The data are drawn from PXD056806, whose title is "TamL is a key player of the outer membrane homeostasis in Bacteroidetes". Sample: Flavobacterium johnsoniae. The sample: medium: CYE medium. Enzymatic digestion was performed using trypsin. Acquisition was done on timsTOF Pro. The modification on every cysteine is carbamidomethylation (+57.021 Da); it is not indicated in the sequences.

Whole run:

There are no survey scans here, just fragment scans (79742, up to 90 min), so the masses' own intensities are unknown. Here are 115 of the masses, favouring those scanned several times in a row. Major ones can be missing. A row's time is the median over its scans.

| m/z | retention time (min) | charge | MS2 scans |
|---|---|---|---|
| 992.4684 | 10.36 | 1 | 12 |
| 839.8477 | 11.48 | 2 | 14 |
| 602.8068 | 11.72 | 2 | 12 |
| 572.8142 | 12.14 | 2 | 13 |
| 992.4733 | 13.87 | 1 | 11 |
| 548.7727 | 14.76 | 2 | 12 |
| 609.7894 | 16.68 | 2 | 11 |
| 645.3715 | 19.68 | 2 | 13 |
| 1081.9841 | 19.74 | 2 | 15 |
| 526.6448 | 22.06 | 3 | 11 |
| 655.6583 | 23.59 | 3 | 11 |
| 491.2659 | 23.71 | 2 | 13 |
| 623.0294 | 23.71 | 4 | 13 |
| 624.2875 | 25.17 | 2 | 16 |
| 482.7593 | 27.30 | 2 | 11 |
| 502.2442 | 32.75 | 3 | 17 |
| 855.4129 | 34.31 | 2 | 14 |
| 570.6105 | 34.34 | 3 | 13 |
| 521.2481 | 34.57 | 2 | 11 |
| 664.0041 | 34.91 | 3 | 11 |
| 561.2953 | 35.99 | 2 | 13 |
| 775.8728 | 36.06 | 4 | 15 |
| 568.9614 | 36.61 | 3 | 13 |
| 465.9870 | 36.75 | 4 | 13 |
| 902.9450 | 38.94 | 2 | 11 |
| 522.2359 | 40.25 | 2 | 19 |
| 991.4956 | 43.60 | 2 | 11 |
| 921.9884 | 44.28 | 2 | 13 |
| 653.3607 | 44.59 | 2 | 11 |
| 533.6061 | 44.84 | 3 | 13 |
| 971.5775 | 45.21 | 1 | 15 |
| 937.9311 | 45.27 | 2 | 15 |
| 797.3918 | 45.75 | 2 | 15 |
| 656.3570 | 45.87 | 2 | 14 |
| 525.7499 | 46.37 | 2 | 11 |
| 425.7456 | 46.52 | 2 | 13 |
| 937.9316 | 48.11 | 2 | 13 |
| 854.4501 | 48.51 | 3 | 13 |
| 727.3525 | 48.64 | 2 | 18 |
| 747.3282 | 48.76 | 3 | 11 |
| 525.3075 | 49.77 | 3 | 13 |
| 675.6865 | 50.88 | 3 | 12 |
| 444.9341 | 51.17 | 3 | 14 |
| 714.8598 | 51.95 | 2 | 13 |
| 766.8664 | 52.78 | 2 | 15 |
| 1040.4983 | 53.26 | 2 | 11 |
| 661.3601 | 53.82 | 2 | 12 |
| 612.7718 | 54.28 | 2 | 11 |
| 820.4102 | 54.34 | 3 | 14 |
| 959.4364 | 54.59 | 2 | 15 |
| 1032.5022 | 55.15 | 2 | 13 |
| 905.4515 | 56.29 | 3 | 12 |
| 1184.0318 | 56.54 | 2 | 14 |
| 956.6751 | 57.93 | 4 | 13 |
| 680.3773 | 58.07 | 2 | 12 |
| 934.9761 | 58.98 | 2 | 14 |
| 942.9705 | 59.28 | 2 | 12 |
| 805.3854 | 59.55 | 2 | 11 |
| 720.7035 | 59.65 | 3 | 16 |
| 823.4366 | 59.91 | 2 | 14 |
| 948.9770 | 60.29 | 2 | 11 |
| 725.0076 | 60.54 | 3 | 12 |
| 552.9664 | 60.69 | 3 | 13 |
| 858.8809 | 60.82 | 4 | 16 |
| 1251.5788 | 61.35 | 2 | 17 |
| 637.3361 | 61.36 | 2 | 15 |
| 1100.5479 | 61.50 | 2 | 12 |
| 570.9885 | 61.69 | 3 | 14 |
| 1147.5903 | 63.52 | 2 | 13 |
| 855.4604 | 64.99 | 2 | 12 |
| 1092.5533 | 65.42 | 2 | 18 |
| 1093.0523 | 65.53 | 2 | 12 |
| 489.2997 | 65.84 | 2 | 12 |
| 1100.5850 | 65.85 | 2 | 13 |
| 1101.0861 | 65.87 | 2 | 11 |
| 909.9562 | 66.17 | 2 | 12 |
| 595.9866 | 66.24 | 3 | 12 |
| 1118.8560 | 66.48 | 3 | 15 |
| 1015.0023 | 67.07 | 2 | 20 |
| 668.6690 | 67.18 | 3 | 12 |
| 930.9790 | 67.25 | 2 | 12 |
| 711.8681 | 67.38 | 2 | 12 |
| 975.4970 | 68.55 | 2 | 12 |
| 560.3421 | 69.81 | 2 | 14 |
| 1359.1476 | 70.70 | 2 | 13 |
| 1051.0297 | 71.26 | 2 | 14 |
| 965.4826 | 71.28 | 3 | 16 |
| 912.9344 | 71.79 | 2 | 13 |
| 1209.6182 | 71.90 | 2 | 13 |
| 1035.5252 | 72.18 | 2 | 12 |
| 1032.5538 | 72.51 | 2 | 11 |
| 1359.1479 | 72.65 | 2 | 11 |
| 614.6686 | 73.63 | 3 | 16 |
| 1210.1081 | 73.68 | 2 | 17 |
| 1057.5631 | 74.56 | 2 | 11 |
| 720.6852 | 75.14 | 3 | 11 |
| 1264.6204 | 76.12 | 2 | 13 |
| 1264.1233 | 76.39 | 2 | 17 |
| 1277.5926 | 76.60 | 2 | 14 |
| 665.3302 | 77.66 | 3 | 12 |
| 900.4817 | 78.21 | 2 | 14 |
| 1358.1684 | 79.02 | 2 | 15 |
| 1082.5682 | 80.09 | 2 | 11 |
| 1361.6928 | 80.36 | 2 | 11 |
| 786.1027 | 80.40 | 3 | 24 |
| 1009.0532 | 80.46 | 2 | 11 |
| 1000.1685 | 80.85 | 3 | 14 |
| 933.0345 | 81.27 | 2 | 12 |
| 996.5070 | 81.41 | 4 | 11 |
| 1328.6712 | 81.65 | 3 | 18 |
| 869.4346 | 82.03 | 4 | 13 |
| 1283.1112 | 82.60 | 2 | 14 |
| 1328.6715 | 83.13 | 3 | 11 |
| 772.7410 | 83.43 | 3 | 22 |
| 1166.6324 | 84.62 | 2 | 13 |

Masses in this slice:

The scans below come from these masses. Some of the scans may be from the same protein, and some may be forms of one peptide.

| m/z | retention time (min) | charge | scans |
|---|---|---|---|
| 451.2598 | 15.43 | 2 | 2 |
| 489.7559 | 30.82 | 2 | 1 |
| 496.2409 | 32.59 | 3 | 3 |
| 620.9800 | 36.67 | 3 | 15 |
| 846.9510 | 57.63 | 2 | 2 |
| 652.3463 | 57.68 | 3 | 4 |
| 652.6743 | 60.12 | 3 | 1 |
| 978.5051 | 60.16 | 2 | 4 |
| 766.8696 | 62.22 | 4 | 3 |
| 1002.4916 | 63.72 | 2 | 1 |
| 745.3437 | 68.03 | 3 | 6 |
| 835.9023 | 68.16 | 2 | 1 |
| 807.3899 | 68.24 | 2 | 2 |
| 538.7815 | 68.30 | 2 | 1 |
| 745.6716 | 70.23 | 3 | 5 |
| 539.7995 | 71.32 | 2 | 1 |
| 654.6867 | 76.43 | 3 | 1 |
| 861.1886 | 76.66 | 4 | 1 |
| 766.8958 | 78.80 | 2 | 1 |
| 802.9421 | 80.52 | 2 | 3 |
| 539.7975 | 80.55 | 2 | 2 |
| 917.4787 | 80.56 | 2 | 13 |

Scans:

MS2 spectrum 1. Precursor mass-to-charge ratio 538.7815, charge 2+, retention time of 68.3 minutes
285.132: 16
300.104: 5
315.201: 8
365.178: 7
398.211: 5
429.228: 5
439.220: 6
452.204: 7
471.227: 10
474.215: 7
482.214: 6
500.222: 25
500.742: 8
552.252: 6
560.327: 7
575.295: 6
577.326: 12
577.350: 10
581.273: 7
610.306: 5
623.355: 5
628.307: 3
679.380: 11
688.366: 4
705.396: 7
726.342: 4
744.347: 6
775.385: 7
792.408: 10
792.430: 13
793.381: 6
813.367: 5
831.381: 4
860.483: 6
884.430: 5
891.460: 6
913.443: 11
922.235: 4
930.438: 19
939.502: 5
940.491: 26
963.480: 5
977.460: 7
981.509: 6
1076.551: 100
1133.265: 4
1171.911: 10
ID: HFSQPFSVK (high, 99%)
Protein: OmpA/MotB domain protein (Fjoh_0697, A5FM39)
Peak identities: b2 (285.132), y3-H2O (315.201), b4-H2O (482.214), b4 (500.222), y5 (577.326), y6-NH3 (688.366), y6 (705.396), b6-H2O (726.342), b6 (744.347), y7-NH3 (775.385), y7 (792.430), b7-H2O (813.367), b7 (831.381), b8 (930.438), y8 (939.502), p (1076.551)

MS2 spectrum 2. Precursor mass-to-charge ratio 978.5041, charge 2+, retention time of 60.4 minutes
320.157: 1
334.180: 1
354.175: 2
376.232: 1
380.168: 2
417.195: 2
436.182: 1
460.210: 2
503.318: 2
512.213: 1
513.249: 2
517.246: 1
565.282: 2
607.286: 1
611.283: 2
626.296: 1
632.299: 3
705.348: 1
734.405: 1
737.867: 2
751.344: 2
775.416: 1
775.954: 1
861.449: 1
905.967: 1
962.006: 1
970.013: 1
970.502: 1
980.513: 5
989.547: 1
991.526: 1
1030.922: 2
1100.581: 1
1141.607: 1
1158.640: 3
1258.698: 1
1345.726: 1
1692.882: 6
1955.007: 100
ID: YVGSGFSVGLQGSVN(+0.98)KIDK (low, 50%); else YVGSGFSVGLQ(+0.98)GSVNKIDK (very low, 25%)
Too few site-determining ions to place the modification firmly.
Protein: OmpA/MotB domain protein (Fjoh_0697, A5FM39), if the peptide is right
Peak identities under the best match: b3 (320.157), y4 (503.318), b6 (611.283), y15++ (775.416), y11-H2O (1141.607), y12 (1258.698), y13 (1345.726)

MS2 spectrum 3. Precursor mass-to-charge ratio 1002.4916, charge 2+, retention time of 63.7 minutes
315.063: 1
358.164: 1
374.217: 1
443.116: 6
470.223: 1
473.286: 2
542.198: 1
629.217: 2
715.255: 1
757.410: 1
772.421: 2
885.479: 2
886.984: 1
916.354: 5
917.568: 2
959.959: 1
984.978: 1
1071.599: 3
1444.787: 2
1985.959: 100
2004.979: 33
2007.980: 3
ID: GCPEVTSEALEDLKVQAR as its M+2 isotope (low, 60%)
Protein: a variant or close relative of OmpA/MotB domain protein (Fjoh_0697, A5FM39), if the peptide is right
Peak identities: y3 (374.217), y4 (473.286), y9 (1071.599)

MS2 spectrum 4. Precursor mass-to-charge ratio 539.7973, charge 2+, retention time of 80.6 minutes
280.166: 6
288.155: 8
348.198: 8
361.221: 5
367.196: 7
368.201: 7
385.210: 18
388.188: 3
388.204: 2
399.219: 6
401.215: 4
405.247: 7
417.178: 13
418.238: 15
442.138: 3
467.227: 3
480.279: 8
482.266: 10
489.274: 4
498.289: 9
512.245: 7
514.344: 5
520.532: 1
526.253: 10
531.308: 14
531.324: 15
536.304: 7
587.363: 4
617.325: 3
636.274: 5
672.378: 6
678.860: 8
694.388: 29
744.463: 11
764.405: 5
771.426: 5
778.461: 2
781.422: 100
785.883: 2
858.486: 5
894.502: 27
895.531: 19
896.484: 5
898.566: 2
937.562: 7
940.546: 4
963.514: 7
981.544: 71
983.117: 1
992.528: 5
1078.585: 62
ID: PSLSYIGVSR (high, 99%)
Protein: OmpA/MotB domain protein (Fjoh_0697, A5FM39)
Peak identities: b3-H2O (280.166), internal-SLS (288.155), y3 (361.221), b4-H2O (367.196), b4 (385.210), y4-NH3 (401.215), y4 (418.238), y9-H2O++ (482.266), y5 (531.324), y6 (694.388), y7-NH3 (764.405), y7 (781.422), y8 (894.502), y9-H2O (963.514), y9 (981.544), p (1078.585)

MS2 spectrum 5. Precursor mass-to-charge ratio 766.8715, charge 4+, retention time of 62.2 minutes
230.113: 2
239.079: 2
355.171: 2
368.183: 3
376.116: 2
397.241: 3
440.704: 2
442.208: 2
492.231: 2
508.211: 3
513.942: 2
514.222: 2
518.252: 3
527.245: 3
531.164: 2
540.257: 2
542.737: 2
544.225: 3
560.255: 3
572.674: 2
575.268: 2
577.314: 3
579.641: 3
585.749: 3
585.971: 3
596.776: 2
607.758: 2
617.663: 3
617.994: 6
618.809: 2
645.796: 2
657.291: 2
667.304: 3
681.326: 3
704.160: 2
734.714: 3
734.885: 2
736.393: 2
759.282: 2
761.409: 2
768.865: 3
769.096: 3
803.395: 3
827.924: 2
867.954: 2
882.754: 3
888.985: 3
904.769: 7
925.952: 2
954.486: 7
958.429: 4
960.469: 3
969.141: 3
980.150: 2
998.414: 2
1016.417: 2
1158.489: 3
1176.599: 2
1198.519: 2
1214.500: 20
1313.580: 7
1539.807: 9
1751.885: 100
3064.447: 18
ID: WAVSGDRQDAAGVPDAPSHFQHTAGLVFK (low, 60%)
Protein: a variant or close relative of OmpA/MotB domain protein (Fjoh_0697, A5FM39), if the peptide is right
Peak identities: internal-TAG (230.113), b8-NH3++ (442.208), y14+++ (513.942), y17+++ (617.663), y17+++ M+1 (617.994), y13++ (734.885), y14-H2O++ (761.409), y15++ (827.924), y18++ (954.486), b9-NH3 (998.414), y14 (1539.807), y16 (1751.885)

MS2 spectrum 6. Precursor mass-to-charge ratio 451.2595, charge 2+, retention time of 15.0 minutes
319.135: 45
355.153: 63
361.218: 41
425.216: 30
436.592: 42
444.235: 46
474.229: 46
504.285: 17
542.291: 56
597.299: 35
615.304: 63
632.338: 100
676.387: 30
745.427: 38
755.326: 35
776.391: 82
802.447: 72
ID: VGLQGSVNK (high, 99%)
Protein: OmpA/MotB domain protein (Fjoh_0697, A5FM39)
Peak identities: y5 (504.285), b6 (542.291), y6-NH3 (615.304), y6 (632.338), y7 (745.427), y8 (802.447)

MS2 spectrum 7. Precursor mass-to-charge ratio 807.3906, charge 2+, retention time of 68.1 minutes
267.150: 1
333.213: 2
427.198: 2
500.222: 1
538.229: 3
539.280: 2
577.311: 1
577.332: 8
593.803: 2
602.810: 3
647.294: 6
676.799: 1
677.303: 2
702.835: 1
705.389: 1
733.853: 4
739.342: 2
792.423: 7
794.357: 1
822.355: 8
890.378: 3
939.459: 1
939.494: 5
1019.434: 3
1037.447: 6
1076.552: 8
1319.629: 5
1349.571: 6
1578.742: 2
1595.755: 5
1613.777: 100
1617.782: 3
Compared with scan 1, this peptide measures about 537.22 Da heavier. Shared peaks include scan 1's y5, y6, y7 and y8. Shifted by that mass: scan 1's b2 to 822.355 (b6 here), b4 to 1037.447 (b8 here).
ID: FFDQHFSQPFSVK (high, 99%)
Protein: OmpA/MotB domain protein (Fjoh_0697, A5FM39)
Peak identities: a2 (267.150), y3 (333.213), internal-QHFS (500.222), b4 (538.229), y5 (577.332), y10-H2O++ (593.803), y10++ (602.810), y6 (705.389), y12++ (733.853), y7 (792.423), a6 (794.357), b6 (822.355), y8 (939.494), b8-H2O (1019.434), b8 (1037.447), y9 (1076.552), y11 (1319.629), p (1613.777)

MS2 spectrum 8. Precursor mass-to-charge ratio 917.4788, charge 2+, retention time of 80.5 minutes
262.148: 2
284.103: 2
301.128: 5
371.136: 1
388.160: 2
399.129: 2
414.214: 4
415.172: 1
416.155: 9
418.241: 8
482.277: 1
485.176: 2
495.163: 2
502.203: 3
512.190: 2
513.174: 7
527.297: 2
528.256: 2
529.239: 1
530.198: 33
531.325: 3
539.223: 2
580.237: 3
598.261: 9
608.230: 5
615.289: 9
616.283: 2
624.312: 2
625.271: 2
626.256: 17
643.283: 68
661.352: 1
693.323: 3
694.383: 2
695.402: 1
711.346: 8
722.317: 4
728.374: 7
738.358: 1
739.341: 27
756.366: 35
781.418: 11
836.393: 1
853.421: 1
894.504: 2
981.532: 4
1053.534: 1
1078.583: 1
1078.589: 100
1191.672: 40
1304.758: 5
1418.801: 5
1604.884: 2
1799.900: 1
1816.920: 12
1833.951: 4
Compared with scan 4, this peptide measures about 755.36 Da heavier. Recurring here: that scan's y4, y5, y6, y7, y8 and y9.
ID: DNWNILPSLSYIGVSR (high, 99%)
Protein: OmpA/MotB domain protein (Fjoh_0697, A5FM39)
Peak identities: y2 (262.148), internal-NW (301.128), a3 (388.160), b3-NH3 (399.129), internal-WNI (414.214), internal-NWN (415.172), b3 (416.155), y4 (418.241), a4 (502.203), b4-H2O (512.190), b4-NH3 (513.174), internal-WNIL (527.297), internal-NWNI (528.256), b4 (530.198), y5 (531.325), a5 (615.289), b5-H2O (625.271), b5-NH3 (626.256), b5 (643.283), internal-PSLSYI (661.352), y6 (694.383), a6 (728.374), b6-H2O (738.358), b6-NH3 (739.341), b6 (756.366), y7 (781.418), b7-NH3 (836.393), b7 (853.421), y8 (894.504), y9 (981.532), b9 (1053.534), y10 (1078.589), y11 (1191.672), y12 (1304.758), y13 (1418.801), y14 (1604.884), p (1833.951)

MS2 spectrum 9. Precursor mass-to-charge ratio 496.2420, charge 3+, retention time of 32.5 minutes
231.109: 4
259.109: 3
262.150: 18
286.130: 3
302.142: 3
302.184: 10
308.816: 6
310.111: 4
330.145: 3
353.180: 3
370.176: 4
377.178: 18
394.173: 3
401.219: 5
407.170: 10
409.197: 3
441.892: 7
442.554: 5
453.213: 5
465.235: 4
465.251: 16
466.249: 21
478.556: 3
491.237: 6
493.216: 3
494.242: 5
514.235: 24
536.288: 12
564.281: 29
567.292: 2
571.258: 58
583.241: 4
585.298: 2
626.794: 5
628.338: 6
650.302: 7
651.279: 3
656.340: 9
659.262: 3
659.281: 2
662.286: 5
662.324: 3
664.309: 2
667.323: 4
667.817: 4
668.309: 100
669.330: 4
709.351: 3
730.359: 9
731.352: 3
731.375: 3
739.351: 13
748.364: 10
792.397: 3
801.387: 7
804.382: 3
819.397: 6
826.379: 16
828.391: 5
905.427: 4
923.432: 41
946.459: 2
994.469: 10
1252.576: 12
ID: unidentified

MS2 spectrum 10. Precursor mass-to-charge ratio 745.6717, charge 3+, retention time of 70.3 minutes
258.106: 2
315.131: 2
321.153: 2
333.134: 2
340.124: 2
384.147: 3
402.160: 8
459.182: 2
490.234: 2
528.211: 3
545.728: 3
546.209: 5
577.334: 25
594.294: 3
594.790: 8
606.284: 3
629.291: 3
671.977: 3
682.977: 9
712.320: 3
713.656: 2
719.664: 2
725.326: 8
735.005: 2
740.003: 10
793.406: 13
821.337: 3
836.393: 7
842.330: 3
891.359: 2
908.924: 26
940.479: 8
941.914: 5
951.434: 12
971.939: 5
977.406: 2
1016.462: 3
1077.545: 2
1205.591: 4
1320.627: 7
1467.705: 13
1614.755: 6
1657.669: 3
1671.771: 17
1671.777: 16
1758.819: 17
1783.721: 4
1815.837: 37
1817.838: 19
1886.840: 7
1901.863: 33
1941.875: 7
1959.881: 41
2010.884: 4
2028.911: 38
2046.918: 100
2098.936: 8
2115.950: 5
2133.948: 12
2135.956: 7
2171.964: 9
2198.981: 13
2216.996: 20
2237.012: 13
ID: TSSGSGSGFFDQHFSQ(+0.98)PFSVK (high, 98%)
Protein: OmpA/MotB domain protein (Fjoh_0697, A5FM39)
Peak identities: b3-H2O (258.106), b4-H2O (315.131), b5-H2O (402.160), b6-H2O (459.182), b7-H2O (546.209), y5 (577.334), y10-H2O++ (594.294), y10-NH3++ (594.790), y19+++ (682.977), p-NH3+++ (740.003), y7 (793.406), b16-NH3++ (821.337), y14++ (836.393), y8 (940.479), y18-NH3++ (971.939), y9 (1077.545), y10 (1205.591), y11 (1320.627), y12 (1467.705), y13 (1614.755), y14 (1671.777), y15 (1758.819), y16 (1815.837), y18-H2O (1941.875), y18 (1959.881), y19-H2O (2028.911), y19 (2046.918), y20-H2O (2115.950), y20 (2133.948)

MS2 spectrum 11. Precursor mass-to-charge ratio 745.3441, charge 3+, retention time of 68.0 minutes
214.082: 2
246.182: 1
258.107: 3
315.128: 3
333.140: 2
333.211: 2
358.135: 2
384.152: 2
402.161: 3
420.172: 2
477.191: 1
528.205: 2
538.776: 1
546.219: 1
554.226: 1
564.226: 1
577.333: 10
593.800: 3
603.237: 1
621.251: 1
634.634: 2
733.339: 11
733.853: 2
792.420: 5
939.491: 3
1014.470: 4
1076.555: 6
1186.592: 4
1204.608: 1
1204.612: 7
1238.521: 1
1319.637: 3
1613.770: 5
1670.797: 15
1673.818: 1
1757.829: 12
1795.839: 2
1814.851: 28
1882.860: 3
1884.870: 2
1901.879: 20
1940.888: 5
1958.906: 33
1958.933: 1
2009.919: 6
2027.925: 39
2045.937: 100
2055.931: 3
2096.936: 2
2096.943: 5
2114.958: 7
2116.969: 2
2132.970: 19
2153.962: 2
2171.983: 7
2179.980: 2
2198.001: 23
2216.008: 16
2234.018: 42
Against scan 10, the neutral mass is about 0.98 Da lighter. Shared peaks include that scan's y5. Shifted by that mass: scan 10's y7 to 792.420, y8 to 939.491, y9 to 1076.555, y10 to 1204.612, y11 to 1319.637.
ID: TSSGSGSGFFDQHFSQPFSVK (high, 99%)
Protein: OmpA/MotB domain protein (Fjoh_0697, A5FM39)
Peak identities: y2 (246.182), b3-H2O (258.107), b4-H2O (315.128), b4 (333.140), y3 (333.211), b5-H2O (402.161), b5 (420.172), b6 (477.191), y9++ (538.776), b7-H2O (546.219), b7 (564.226), y5 (577.333), y10-H2O++ (593.800), b8-H2O (603.237), b8 (621.251), y12++ (733.853), y7 (792.420), y8 (939.491), y19-H2O++ (1014.470), y9 (1076.555), y10-H2O (1186.592), y10 (1204.612), y11 (1319.637), y13 (1613.770), y14 (1670.797), y15 (1757.829), y16 (1814.851), y17-NH3 (1884.870), y17 (1901.879), y18-H2O (1940.888), y18 (1958.906), y19-H2O (2027.925), y19 (2045.937), y20-H2O (2114.958), y20 (2132.970), p (2234.018)

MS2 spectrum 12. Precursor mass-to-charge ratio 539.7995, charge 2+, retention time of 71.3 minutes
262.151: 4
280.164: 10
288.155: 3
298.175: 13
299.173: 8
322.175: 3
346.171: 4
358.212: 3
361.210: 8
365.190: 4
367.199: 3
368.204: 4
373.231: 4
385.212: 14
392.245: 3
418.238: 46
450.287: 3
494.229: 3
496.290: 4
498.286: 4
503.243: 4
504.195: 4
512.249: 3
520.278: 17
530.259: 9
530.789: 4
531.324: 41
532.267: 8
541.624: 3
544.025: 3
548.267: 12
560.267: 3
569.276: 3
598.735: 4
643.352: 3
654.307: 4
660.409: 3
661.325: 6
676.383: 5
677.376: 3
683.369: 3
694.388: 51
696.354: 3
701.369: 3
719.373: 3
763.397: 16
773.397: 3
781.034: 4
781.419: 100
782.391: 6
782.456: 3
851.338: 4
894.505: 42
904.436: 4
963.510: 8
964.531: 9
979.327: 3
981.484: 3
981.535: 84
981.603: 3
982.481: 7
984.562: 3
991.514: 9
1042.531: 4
The same precursor as scan 4, but 9 min earlier. The peaks in common include that scan's b4, y4, y5, y6, y7, y8 and y9.
ID: PSLSYIGVSR (high, 99%)
Protein: OmpA/MotB domain protein (Fjoh_0697, A5FM39)
Peak identities: y2 (262.151), b3-H2O (280.164), internal-SLS (288.155), b3 (298.175), b4-H2O (367.199), b4 (385.212), y4 (418.238), a5 (520.278), b5-H2O (530.259), p-H2O++ (530.789), y5 (531.324), b5 (548.267), b6-H2O (643.352), y6-H2O (676.383), y6 (694.388), y7 (781.419), y8 (894.505), y9 (981.535)

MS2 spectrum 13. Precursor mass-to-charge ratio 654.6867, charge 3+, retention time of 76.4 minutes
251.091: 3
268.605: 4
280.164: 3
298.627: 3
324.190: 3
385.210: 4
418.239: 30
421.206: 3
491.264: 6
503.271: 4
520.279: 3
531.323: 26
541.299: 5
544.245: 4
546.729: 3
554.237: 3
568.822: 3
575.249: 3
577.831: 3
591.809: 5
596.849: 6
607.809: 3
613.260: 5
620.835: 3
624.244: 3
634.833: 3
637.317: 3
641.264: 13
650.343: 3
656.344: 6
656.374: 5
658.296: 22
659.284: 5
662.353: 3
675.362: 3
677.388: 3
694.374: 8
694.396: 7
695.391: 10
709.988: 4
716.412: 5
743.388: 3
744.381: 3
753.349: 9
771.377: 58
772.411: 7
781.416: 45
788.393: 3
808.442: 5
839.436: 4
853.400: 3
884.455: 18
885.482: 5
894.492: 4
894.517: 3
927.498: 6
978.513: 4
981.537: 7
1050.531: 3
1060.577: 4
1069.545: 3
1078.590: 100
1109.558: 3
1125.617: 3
Compared with scan 8, this peptide measures about 128.10 Da heavier. Recurring here: scan 8's y4, y5, y6, y7, y8, y9 and y10. Moved by the same mass: scan 8's b3 to 544.245 (b4 here), b4 to 658.296 (b5 here), b5 to 771.377 (b6 here), b6 to 884.455 (b7 here).
ID: KDNWNILPSLSYIGVSR (high, 99%)
Protein: OmpA/MotB domain protein (Fjoh_0697, A5FM39)
Peak identities: internal-PSLS (385.210), y4 (418.239), internal-SYIG (421.206), b8++ (491.264), y5 (531.323), b4 (544.245), b11++ (634.833), b5-NH3 (641.264), b5 (658.296), y6 (694.396), b6 (771.377), y7 (781.416), b7 (884.455), y8 (894.492), y9 (981.537), b9-H2O (1050.531), y10-H2O (1060.577), y10 (1078.590)

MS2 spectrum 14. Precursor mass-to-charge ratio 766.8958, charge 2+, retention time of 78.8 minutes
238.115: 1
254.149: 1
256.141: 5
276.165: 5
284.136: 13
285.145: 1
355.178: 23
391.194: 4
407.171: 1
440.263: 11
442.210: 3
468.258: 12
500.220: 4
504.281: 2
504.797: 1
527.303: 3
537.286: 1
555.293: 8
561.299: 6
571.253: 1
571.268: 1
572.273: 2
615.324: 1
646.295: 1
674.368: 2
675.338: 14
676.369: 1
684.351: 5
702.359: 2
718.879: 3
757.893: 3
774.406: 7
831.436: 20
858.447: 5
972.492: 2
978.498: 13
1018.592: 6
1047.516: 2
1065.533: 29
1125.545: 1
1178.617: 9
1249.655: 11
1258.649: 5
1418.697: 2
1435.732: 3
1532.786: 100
ID: PWAISFGVNAVDTR (high, 99%)
Protein: OmpA/MotB domain protein (Fjoh_0697, A5FM39)
Peak identities: a2 (256.141), y2 (276.165), b2 (284.136), b3 (355.178), y3 (391.194), a4 (440.263), b4 (468.258), b5-H2O (537.286), b5 (555.293), y5 (561.299), a6 (674.368), y6 (675.338), b6-H2O (684.351), b6 (702.359), p-H2O++ (757.893), y7 (774.406), y8 (831.436), b8 (858.447), b9 (972.492), y9 (978.498), y10-H2O (1047.516), y10 (1065.533), y11 (1178.617), y12 (1249.655), y13-NH3 (1418.697), y13 (1435.732), p (1532.786)

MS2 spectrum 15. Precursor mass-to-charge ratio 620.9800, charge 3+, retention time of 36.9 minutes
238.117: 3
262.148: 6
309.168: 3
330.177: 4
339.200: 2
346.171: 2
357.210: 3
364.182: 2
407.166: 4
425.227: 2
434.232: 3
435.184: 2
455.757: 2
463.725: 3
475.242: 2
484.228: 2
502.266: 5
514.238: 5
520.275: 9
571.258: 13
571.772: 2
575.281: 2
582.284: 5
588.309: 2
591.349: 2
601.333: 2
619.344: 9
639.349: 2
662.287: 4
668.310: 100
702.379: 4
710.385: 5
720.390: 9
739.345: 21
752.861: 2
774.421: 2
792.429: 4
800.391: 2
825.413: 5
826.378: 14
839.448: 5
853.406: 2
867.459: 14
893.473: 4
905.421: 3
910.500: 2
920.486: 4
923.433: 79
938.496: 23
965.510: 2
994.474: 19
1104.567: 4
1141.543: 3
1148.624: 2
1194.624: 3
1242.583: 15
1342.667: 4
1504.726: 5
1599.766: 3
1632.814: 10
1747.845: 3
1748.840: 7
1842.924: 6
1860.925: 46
ID: IDKYVTFAPSAPGHDSR (high, 99%)
Protein: OmpA/MotB domain protein (Fjoh_0697, A5FM39)
Peak identities: y2 (262.148), b3-H2O (339.200), b3 (357.210), internal-PGHD (407.166), b7-H2O++ (425.227), b7++ (434.232), b4-H2O (502.266), y4 (514.238), b4 (520.275), y5 (571.258), b11-H2O++ (588.309), a5 (591.349), b5-H2O (601.333), b5 (619.344), y6 (668.310), b6-H2O (702.379), b6 (720.390), y7 (739.345), y14++ (752.861), b15++ (800.391), y8 (826.378), b7 (867.459), y9-H2O (905.421), a8 (910.500), b8-H2O (920.486), y9 (923.433), b8 (938.496), y10 (994.474), b10-H2O (1104.567), y11 (1141.543), y12 (1242.583), y14 (1504.726), b15 (1599.766), y15 (1632.814), y16 (1747.845), y16 M+1 (1748.840), p (1860.925)

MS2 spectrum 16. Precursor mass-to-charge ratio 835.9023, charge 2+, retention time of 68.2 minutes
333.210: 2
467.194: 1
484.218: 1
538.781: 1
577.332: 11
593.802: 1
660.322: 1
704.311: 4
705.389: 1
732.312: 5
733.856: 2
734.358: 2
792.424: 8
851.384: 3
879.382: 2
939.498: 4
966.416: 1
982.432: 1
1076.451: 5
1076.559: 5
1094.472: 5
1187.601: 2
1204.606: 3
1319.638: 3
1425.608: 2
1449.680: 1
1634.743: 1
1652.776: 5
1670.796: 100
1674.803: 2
Relative to scan 7, the neutral mass is about 57.02 Da heavier. Recurring here: scan 7's y3, y5, y6, y7, y8, y9, y11 and y12++. Moved by the same mass: that scan's b6 to 879.382 (b7 here), b8 to 1094.472 (b9 here).
ID: GFFDQHFSQPFSVK (high, 99%)
Protein: OmpA/MotB domain protein (Fjoh_0697, A5FM39)
Peak identities: y3 (333.210), b4 (467.194), y9++ (538.781), y5 (577.332), y10-H2O++ (593.802), y11++ (660.322), b12-H2O++ (704.311), y6 (705.389), b6 (732.312), y12++ (733.856), y12++ M+1 (734.358), y7 (792.424), a7 (851.384), b7 (879.382), y8 (939.498), b8 (966.416), b9-H2O (1076.451), y9 (1076.559), b9 (1094.472), y10-NH3 (1187.601), y10 (1204.606), y11 (1319.638), b12 (1425.608), y12-NH3 (1449.680), p (1670.796)

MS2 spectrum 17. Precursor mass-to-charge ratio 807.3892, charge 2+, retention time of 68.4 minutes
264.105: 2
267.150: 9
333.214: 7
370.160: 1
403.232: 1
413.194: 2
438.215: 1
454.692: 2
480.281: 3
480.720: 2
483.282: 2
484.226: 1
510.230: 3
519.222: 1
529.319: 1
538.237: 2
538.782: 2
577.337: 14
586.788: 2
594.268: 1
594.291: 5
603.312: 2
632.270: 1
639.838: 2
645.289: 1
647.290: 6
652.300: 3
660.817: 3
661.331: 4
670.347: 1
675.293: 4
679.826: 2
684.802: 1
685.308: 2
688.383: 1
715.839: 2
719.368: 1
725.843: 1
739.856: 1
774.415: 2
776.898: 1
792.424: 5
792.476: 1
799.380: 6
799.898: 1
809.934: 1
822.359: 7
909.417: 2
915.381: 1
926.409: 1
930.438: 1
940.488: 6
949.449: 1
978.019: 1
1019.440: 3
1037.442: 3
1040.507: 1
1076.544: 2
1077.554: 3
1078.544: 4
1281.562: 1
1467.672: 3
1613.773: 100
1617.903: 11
The same precursor as scan 7 and at about the same time. Shared peaks include that scan's b4, b6, b8, y3, y5, y7 and y9.
ID: FFDQHFSQPFSVK (high, 99%)
Protein: OmpA/MotB domain protein (Fjoh_0697, A5FM39)
Peak identities: a2 (267.150), y3 (333.214), internal-QHF (413.194), y4 (480.281), b8-H2O++ (510.230), b8++ (519.222), b4 (538.237), y9++ (538.782), y5 (577.337), y10-NH3++ (594.291), b10-H2O++ (632.270), a5 (647.290), b5 (675.293), b11++ (684.802), b11++ M+1 (685.308), y7-H2O (774.415), y7 (792.424), b6 (822.359), b8-H2O (1019.440), b8 (1037.442), y9 (1076.544), b10 (1281.562), b12 (1467.672), p (1613.773)

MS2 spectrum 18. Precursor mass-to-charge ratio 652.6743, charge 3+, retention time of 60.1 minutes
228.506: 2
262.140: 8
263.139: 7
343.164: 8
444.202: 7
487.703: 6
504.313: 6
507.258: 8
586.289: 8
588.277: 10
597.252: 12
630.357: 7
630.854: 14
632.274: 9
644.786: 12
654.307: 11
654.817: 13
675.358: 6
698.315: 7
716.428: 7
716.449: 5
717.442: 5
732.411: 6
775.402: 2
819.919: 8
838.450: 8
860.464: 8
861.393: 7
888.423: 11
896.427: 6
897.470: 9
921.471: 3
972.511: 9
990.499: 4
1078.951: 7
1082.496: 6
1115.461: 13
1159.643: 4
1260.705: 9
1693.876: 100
ID: YVGSGFSVGLQ(+0.98)GSVNKIDK (very low, 35%); else YVGSGFSVGLQGSVN(+0.98)KIDK (very low, 15%)
Too few site-determining ions to place the modification firmly.
Protein: OmpA/MotB domain protein (Fjoh_0697, A5FM39), if the peptide is right
Peak identities under the best match: y2 (262.140), b2 (263.139), b7 (698.315), y6 (716.428), y9-NH3 (972.511), y11 (1159.643), y17 (1693.876)

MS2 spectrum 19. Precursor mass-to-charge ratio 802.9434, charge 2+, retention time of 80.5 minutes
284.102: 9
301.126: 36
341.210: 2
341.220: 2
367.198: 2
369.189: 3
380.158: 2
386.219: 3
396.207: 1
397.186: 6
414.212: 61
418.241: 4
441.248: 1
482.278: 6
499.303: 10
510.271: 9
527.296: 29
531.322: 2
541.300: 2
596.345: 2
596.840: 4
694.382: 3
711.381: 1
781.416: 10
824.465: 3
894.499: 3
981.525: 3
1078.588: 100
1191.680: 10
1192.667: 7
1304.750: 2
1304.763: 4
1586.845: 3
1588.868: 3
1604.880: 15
Relative to scan 8, this peptide measures about 229.07 Da lighter. Recurring here: scan 8's y5, y6, y7, y8, y9, y10, y11 and y12. Moved by the same mass: that scan's b4 to 301.126 (b2 here), b5 to 414.212 (b3 here), b6 to 527.296 (b4 here), b9 to 824.465 (b7 here).
ID: WNILPSLSYIGVSR (high, 99%)
Protein: OmpA/MotB domain protein (Fjoh_0697, A5FM39)
Peak identities: b2-NH3 (284.102), b2 (301.126), internal-NIL (341.220), a3 (386.219), b3-H2O (396.207), b3-NH3 (397.186), b3 (414.212), y4 (418.241), a4 (499.303), b4-NH3 (510.271), b4 (527.296), y5 (531.322), y11++ (596.345), y6 (694.382), b6 (711.381), y7 (781.416), b7 (824.465), y8 (894.499), y9 (981.525), y10 (1078.588), y11 (1191.680), y12 (1304.763), p (1604.880)

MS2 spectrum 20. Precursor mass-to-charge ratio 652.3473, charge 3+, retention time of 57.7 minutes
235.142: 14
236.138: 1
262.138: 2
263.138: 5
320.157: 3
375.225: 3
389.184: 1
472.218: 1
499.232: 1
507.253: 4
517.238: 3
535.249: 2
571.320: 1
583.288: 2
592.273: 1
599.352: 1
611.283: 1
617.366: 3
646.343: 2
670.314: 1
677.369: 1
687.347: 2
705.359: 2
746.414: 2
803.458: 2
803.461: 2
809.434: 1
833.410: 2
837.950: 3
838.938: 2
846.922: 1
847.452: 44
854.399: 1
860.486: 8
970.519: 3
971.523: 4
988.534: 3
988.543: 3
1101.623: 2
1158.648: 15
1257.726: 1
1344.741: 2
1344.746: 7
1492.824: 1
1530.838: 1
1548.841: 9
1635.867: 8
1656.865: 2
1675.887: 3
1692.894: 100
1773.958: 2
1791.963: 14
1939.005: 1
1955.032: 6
ID: YVGSGFSVGLQGSVNKIDK (high, 99%)
Protein: OmpA/MotB domain protein (Fjoh_0697, A5FM39)
Peak identities: a2 (235.142), y2 (262.138), b2 (263.138), b3 (320.157), y3 (375.225), b4-H2O (389.184), y11-NH3++ (571.320), a6 (583.288), y5-H2O (599.352), b6 (611.283), y5 (617.366), p-H2O+++ (646.343), y14++ (746.414), y7 (803.461), y16-H2O++ (809.434), y17-H2O++ (837.950), b17-NH3++ (838.938), b17++ (847.452), b9 (854.399), y8 (860.486), y9-H2O (970.519), y9-NH3 (971.523), y9 (988.543), y10 (1101.623), y11 (1158.648), y12 (1257.726), y13 (1344.746), y15-H2O (1530.838), y15 (1548.841), y16 (1635.867), b17-H2O (1675.887), y17 (1692.894), y18-H2O (1773.958), y18 (1791.963), p (1955.032)

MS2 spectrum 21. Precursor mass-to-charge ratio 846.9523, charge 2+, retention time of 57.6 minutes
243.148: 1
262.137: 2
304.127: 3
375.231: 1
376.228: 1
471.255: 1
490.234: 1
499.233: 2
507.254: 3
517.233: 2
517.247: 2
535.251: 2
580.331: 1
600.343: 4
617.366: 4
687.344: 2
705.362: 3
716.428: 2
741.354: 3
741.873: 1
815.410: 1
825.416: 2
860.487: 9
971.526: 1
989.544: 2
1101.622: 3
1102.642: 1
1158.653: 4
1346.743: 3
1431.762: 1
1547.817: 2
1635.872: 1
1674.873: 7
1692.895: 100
Relative to scan 20, the neutral mass is about 262.13 Da lighter. Recurring here: that scan's y2, y3, y5, y8, y10, y11 and y16.
ID: GSGFSVGLQGSVNKIDK (high, 99%)
Protein: OmpA/MotB domain protein (Fjoh_0697, A5FM39)
Peak identities: y2 (262.137), y3 (375.231), internal-NKID (471.255), a6 (507.254), b6-H2O (517.247), b6 (535.251), y5-NH3 (600.343), y5 (617.366), b8-H2O (687.344), b8 (705.362), y6 (716.428), b9-H2O (815.410), y8 (860.487), y9-NH3 (971.526), y10 (1101.622), y11 (1158.653), b15 (1431.762), y16 (1635.872), p (1692.895)

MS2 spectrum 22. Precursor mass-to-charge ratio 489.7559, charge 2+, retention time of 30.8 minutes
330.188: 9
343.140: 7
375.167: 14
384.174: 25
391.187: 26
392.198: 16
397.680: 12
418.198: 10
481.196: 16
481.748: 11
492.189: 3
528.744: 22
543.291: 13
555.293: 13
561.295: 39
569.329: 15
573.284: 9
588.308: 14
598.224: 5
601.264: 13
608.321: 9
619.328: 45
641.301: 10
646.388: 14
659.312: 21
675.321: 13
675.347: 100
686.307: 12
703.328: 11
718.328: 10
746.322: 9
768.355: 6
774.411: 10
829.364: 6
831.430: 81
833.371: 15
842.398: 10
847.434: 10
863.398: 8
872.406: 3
Relative to scan 14, this peptide measures about 554.28 Da lighter. Recurring here: scan 14's y3, y5, y6, y7 and y8.
ID: FGVNAVDTR (high, 99%)
Protein: OmpA/MotB domain protein (Fjoh_0697, A5FM39)
Peak identities: y3 (391.187), b4 (418.198), y5-H2O (543.291), y5 (561.295), b6 (588.308), y6 (675.347), b7-NH3 (686.307), b7 (703.328), y7 (774.411), y8 (831.430)

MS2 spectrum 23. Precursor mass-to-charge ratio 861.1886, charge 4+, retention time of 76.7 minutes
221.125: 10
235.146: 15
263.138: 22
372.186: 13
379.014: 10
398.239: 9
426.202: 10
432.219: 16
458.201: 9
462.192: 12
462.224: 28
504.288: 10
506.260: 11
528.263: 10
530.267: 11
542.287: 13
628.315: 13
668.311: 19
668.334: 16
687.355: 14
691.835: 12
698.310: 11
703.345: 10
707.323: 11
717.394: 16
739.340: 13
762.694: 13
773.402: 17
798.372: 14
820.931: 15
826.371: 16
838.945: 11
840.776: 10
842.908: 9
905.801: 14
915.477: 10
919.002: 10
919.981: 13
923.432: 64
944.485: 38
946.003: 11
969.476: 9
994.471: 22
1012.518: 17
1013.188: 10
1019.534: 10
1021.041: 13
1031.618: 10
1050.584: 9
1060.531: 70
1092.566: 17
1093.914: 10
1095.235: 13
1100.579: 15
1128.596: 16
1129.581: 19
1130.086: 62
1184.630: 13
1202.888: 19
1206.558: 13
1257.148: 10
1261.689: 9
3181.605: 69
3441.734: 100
ID: YVGSGFSVGLQGSVNKIDKYVTFAPSAPGHDSR as its M+1 isotope (fairly high, 85%)
Protein: OmpA/MotB domain protein (Fjoh_0697, A5FM39)
Peak identities: a2 (235.146), b2 (263.138), internal-QGSV (372.186), internal-VGLQ (398.239), y9++ (462.224), internal-DKYV (506.260), y6 (668.311), b7 (698.310), y7 (739.340), y8 (826.371), b17-NH3++ (838.945), y9 (923.432), y10 (994.471), b31+++ (1060.531), y20-H2O++ (1092.566)

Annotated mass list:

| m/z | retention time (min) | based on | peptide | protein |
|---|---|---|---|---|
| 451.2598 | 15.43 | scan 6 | VGLQGSVNK | OmpA/MotB domain protein (A5FM39) |
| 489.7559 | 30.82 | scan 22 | FGVNAVDTR | OmpA/MotB domain protein (A5FM39) |
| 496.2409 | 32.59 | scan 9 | unknown | - |
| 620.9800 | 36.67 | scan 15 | IDKYVTFAPSAPGHDSR | OmpA/MotB domain protein (A5FM39) |
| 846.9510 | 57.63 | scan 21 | GSGFSVGLQGSVNKIDK | OmpA/MotB domain protein (A5FM39) |
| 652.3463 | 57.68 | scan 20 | YVGSGFSVGLQGSVNKIDK | OmpA/MotB domain protein (A5FM39) |
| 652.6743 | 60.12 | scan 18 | YVGSGFSVGLQ(+0.98)GSVNKIDK (only a guess) | OmpA/MotB domain protein (A5FM39), if the peptide is right |
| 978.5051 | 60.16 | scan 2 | YVGSGFSVGLQGSVN(+0.98)KIDK (uncertain) | OmpA/MotB domain protein (A5FM39), if the peptide is right |
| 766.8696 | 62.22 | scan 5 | WAVSGDRQDAAGVPDAPSHFQHTAGLVFK (uncertain) | a variant or close relative of OmpA/MotB domain protein (A5FM39), if the peptide is right |
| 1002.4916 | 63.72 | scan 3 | GCPEVTSEALEDLKVQAR as its M+2 isotope (uncertain) | a variant or close relative of OmpA/MotB domain protein (A5FM39), if the peptide is right |
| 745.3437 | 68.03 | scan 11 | TSSGSGSGFFDQHFSQPFSVK | OmpA/MotB domain protein (A5FM39) |
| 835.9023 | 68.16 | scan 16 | GFFDQHFSQPFSVK | OmpA/MotB domain protein (A5FM39) |
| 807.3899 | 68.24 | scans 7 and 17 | FFDQHFSQPFSVK | OmpA/MotB domain protein (A5FM39) |
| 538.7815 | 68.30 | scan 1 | HFSQPFSVK | OmpA/MotB domain protein (A5FM39) |
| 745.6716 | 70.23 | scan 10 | TSSGSGSGFFDQHFSQ(+0.98)PFSVK | OmpA/MotB domain protein (A5FM39) |
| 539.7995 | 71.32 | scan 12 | PSLSYIGVSR | OmpA/MotB domain protein (A5FM39) |
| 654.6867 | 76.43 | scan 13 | KDNWNILPSLSYIGVSR | OmpA/MotB domain protein (A5FM39) |
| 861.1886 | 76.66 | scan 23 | YVGSGFSVGLQGSVNKIDKYVTFAPSAPGHDSR as its M+1 isotope | OmpA/MotB domain protein (A5FM39) |
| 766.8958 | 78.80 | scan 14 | PWAISFGVNAVDTR | OmpA/MotB domain protein (A5FM39) |
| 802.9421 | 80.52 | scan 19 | WNILPSLSYIGVSR | OmpA/MotB domain protein (A5FM39) |
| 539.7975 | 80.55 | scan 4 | PSLSYIGVSR | OmpA/MotB domain protein (A5FM39) |
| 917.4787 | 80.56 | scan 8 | DNWNILPSLSYIGVSR | OmpA/MotB domain protein (A5FM39) |

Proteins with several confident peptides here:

- Scans 1, 4, 6, 7, 8, 10, 11, 12, 13, 14, 15, 16, 17, 19, 20, 21, 22 and 23: 15 peptides of OmpA/MotB domain protein (Fjoh_0697, A5FM39). These scans cover residues 27-110 of its 487 residues. Scans 2, 3, 5 and 18 may belong here too.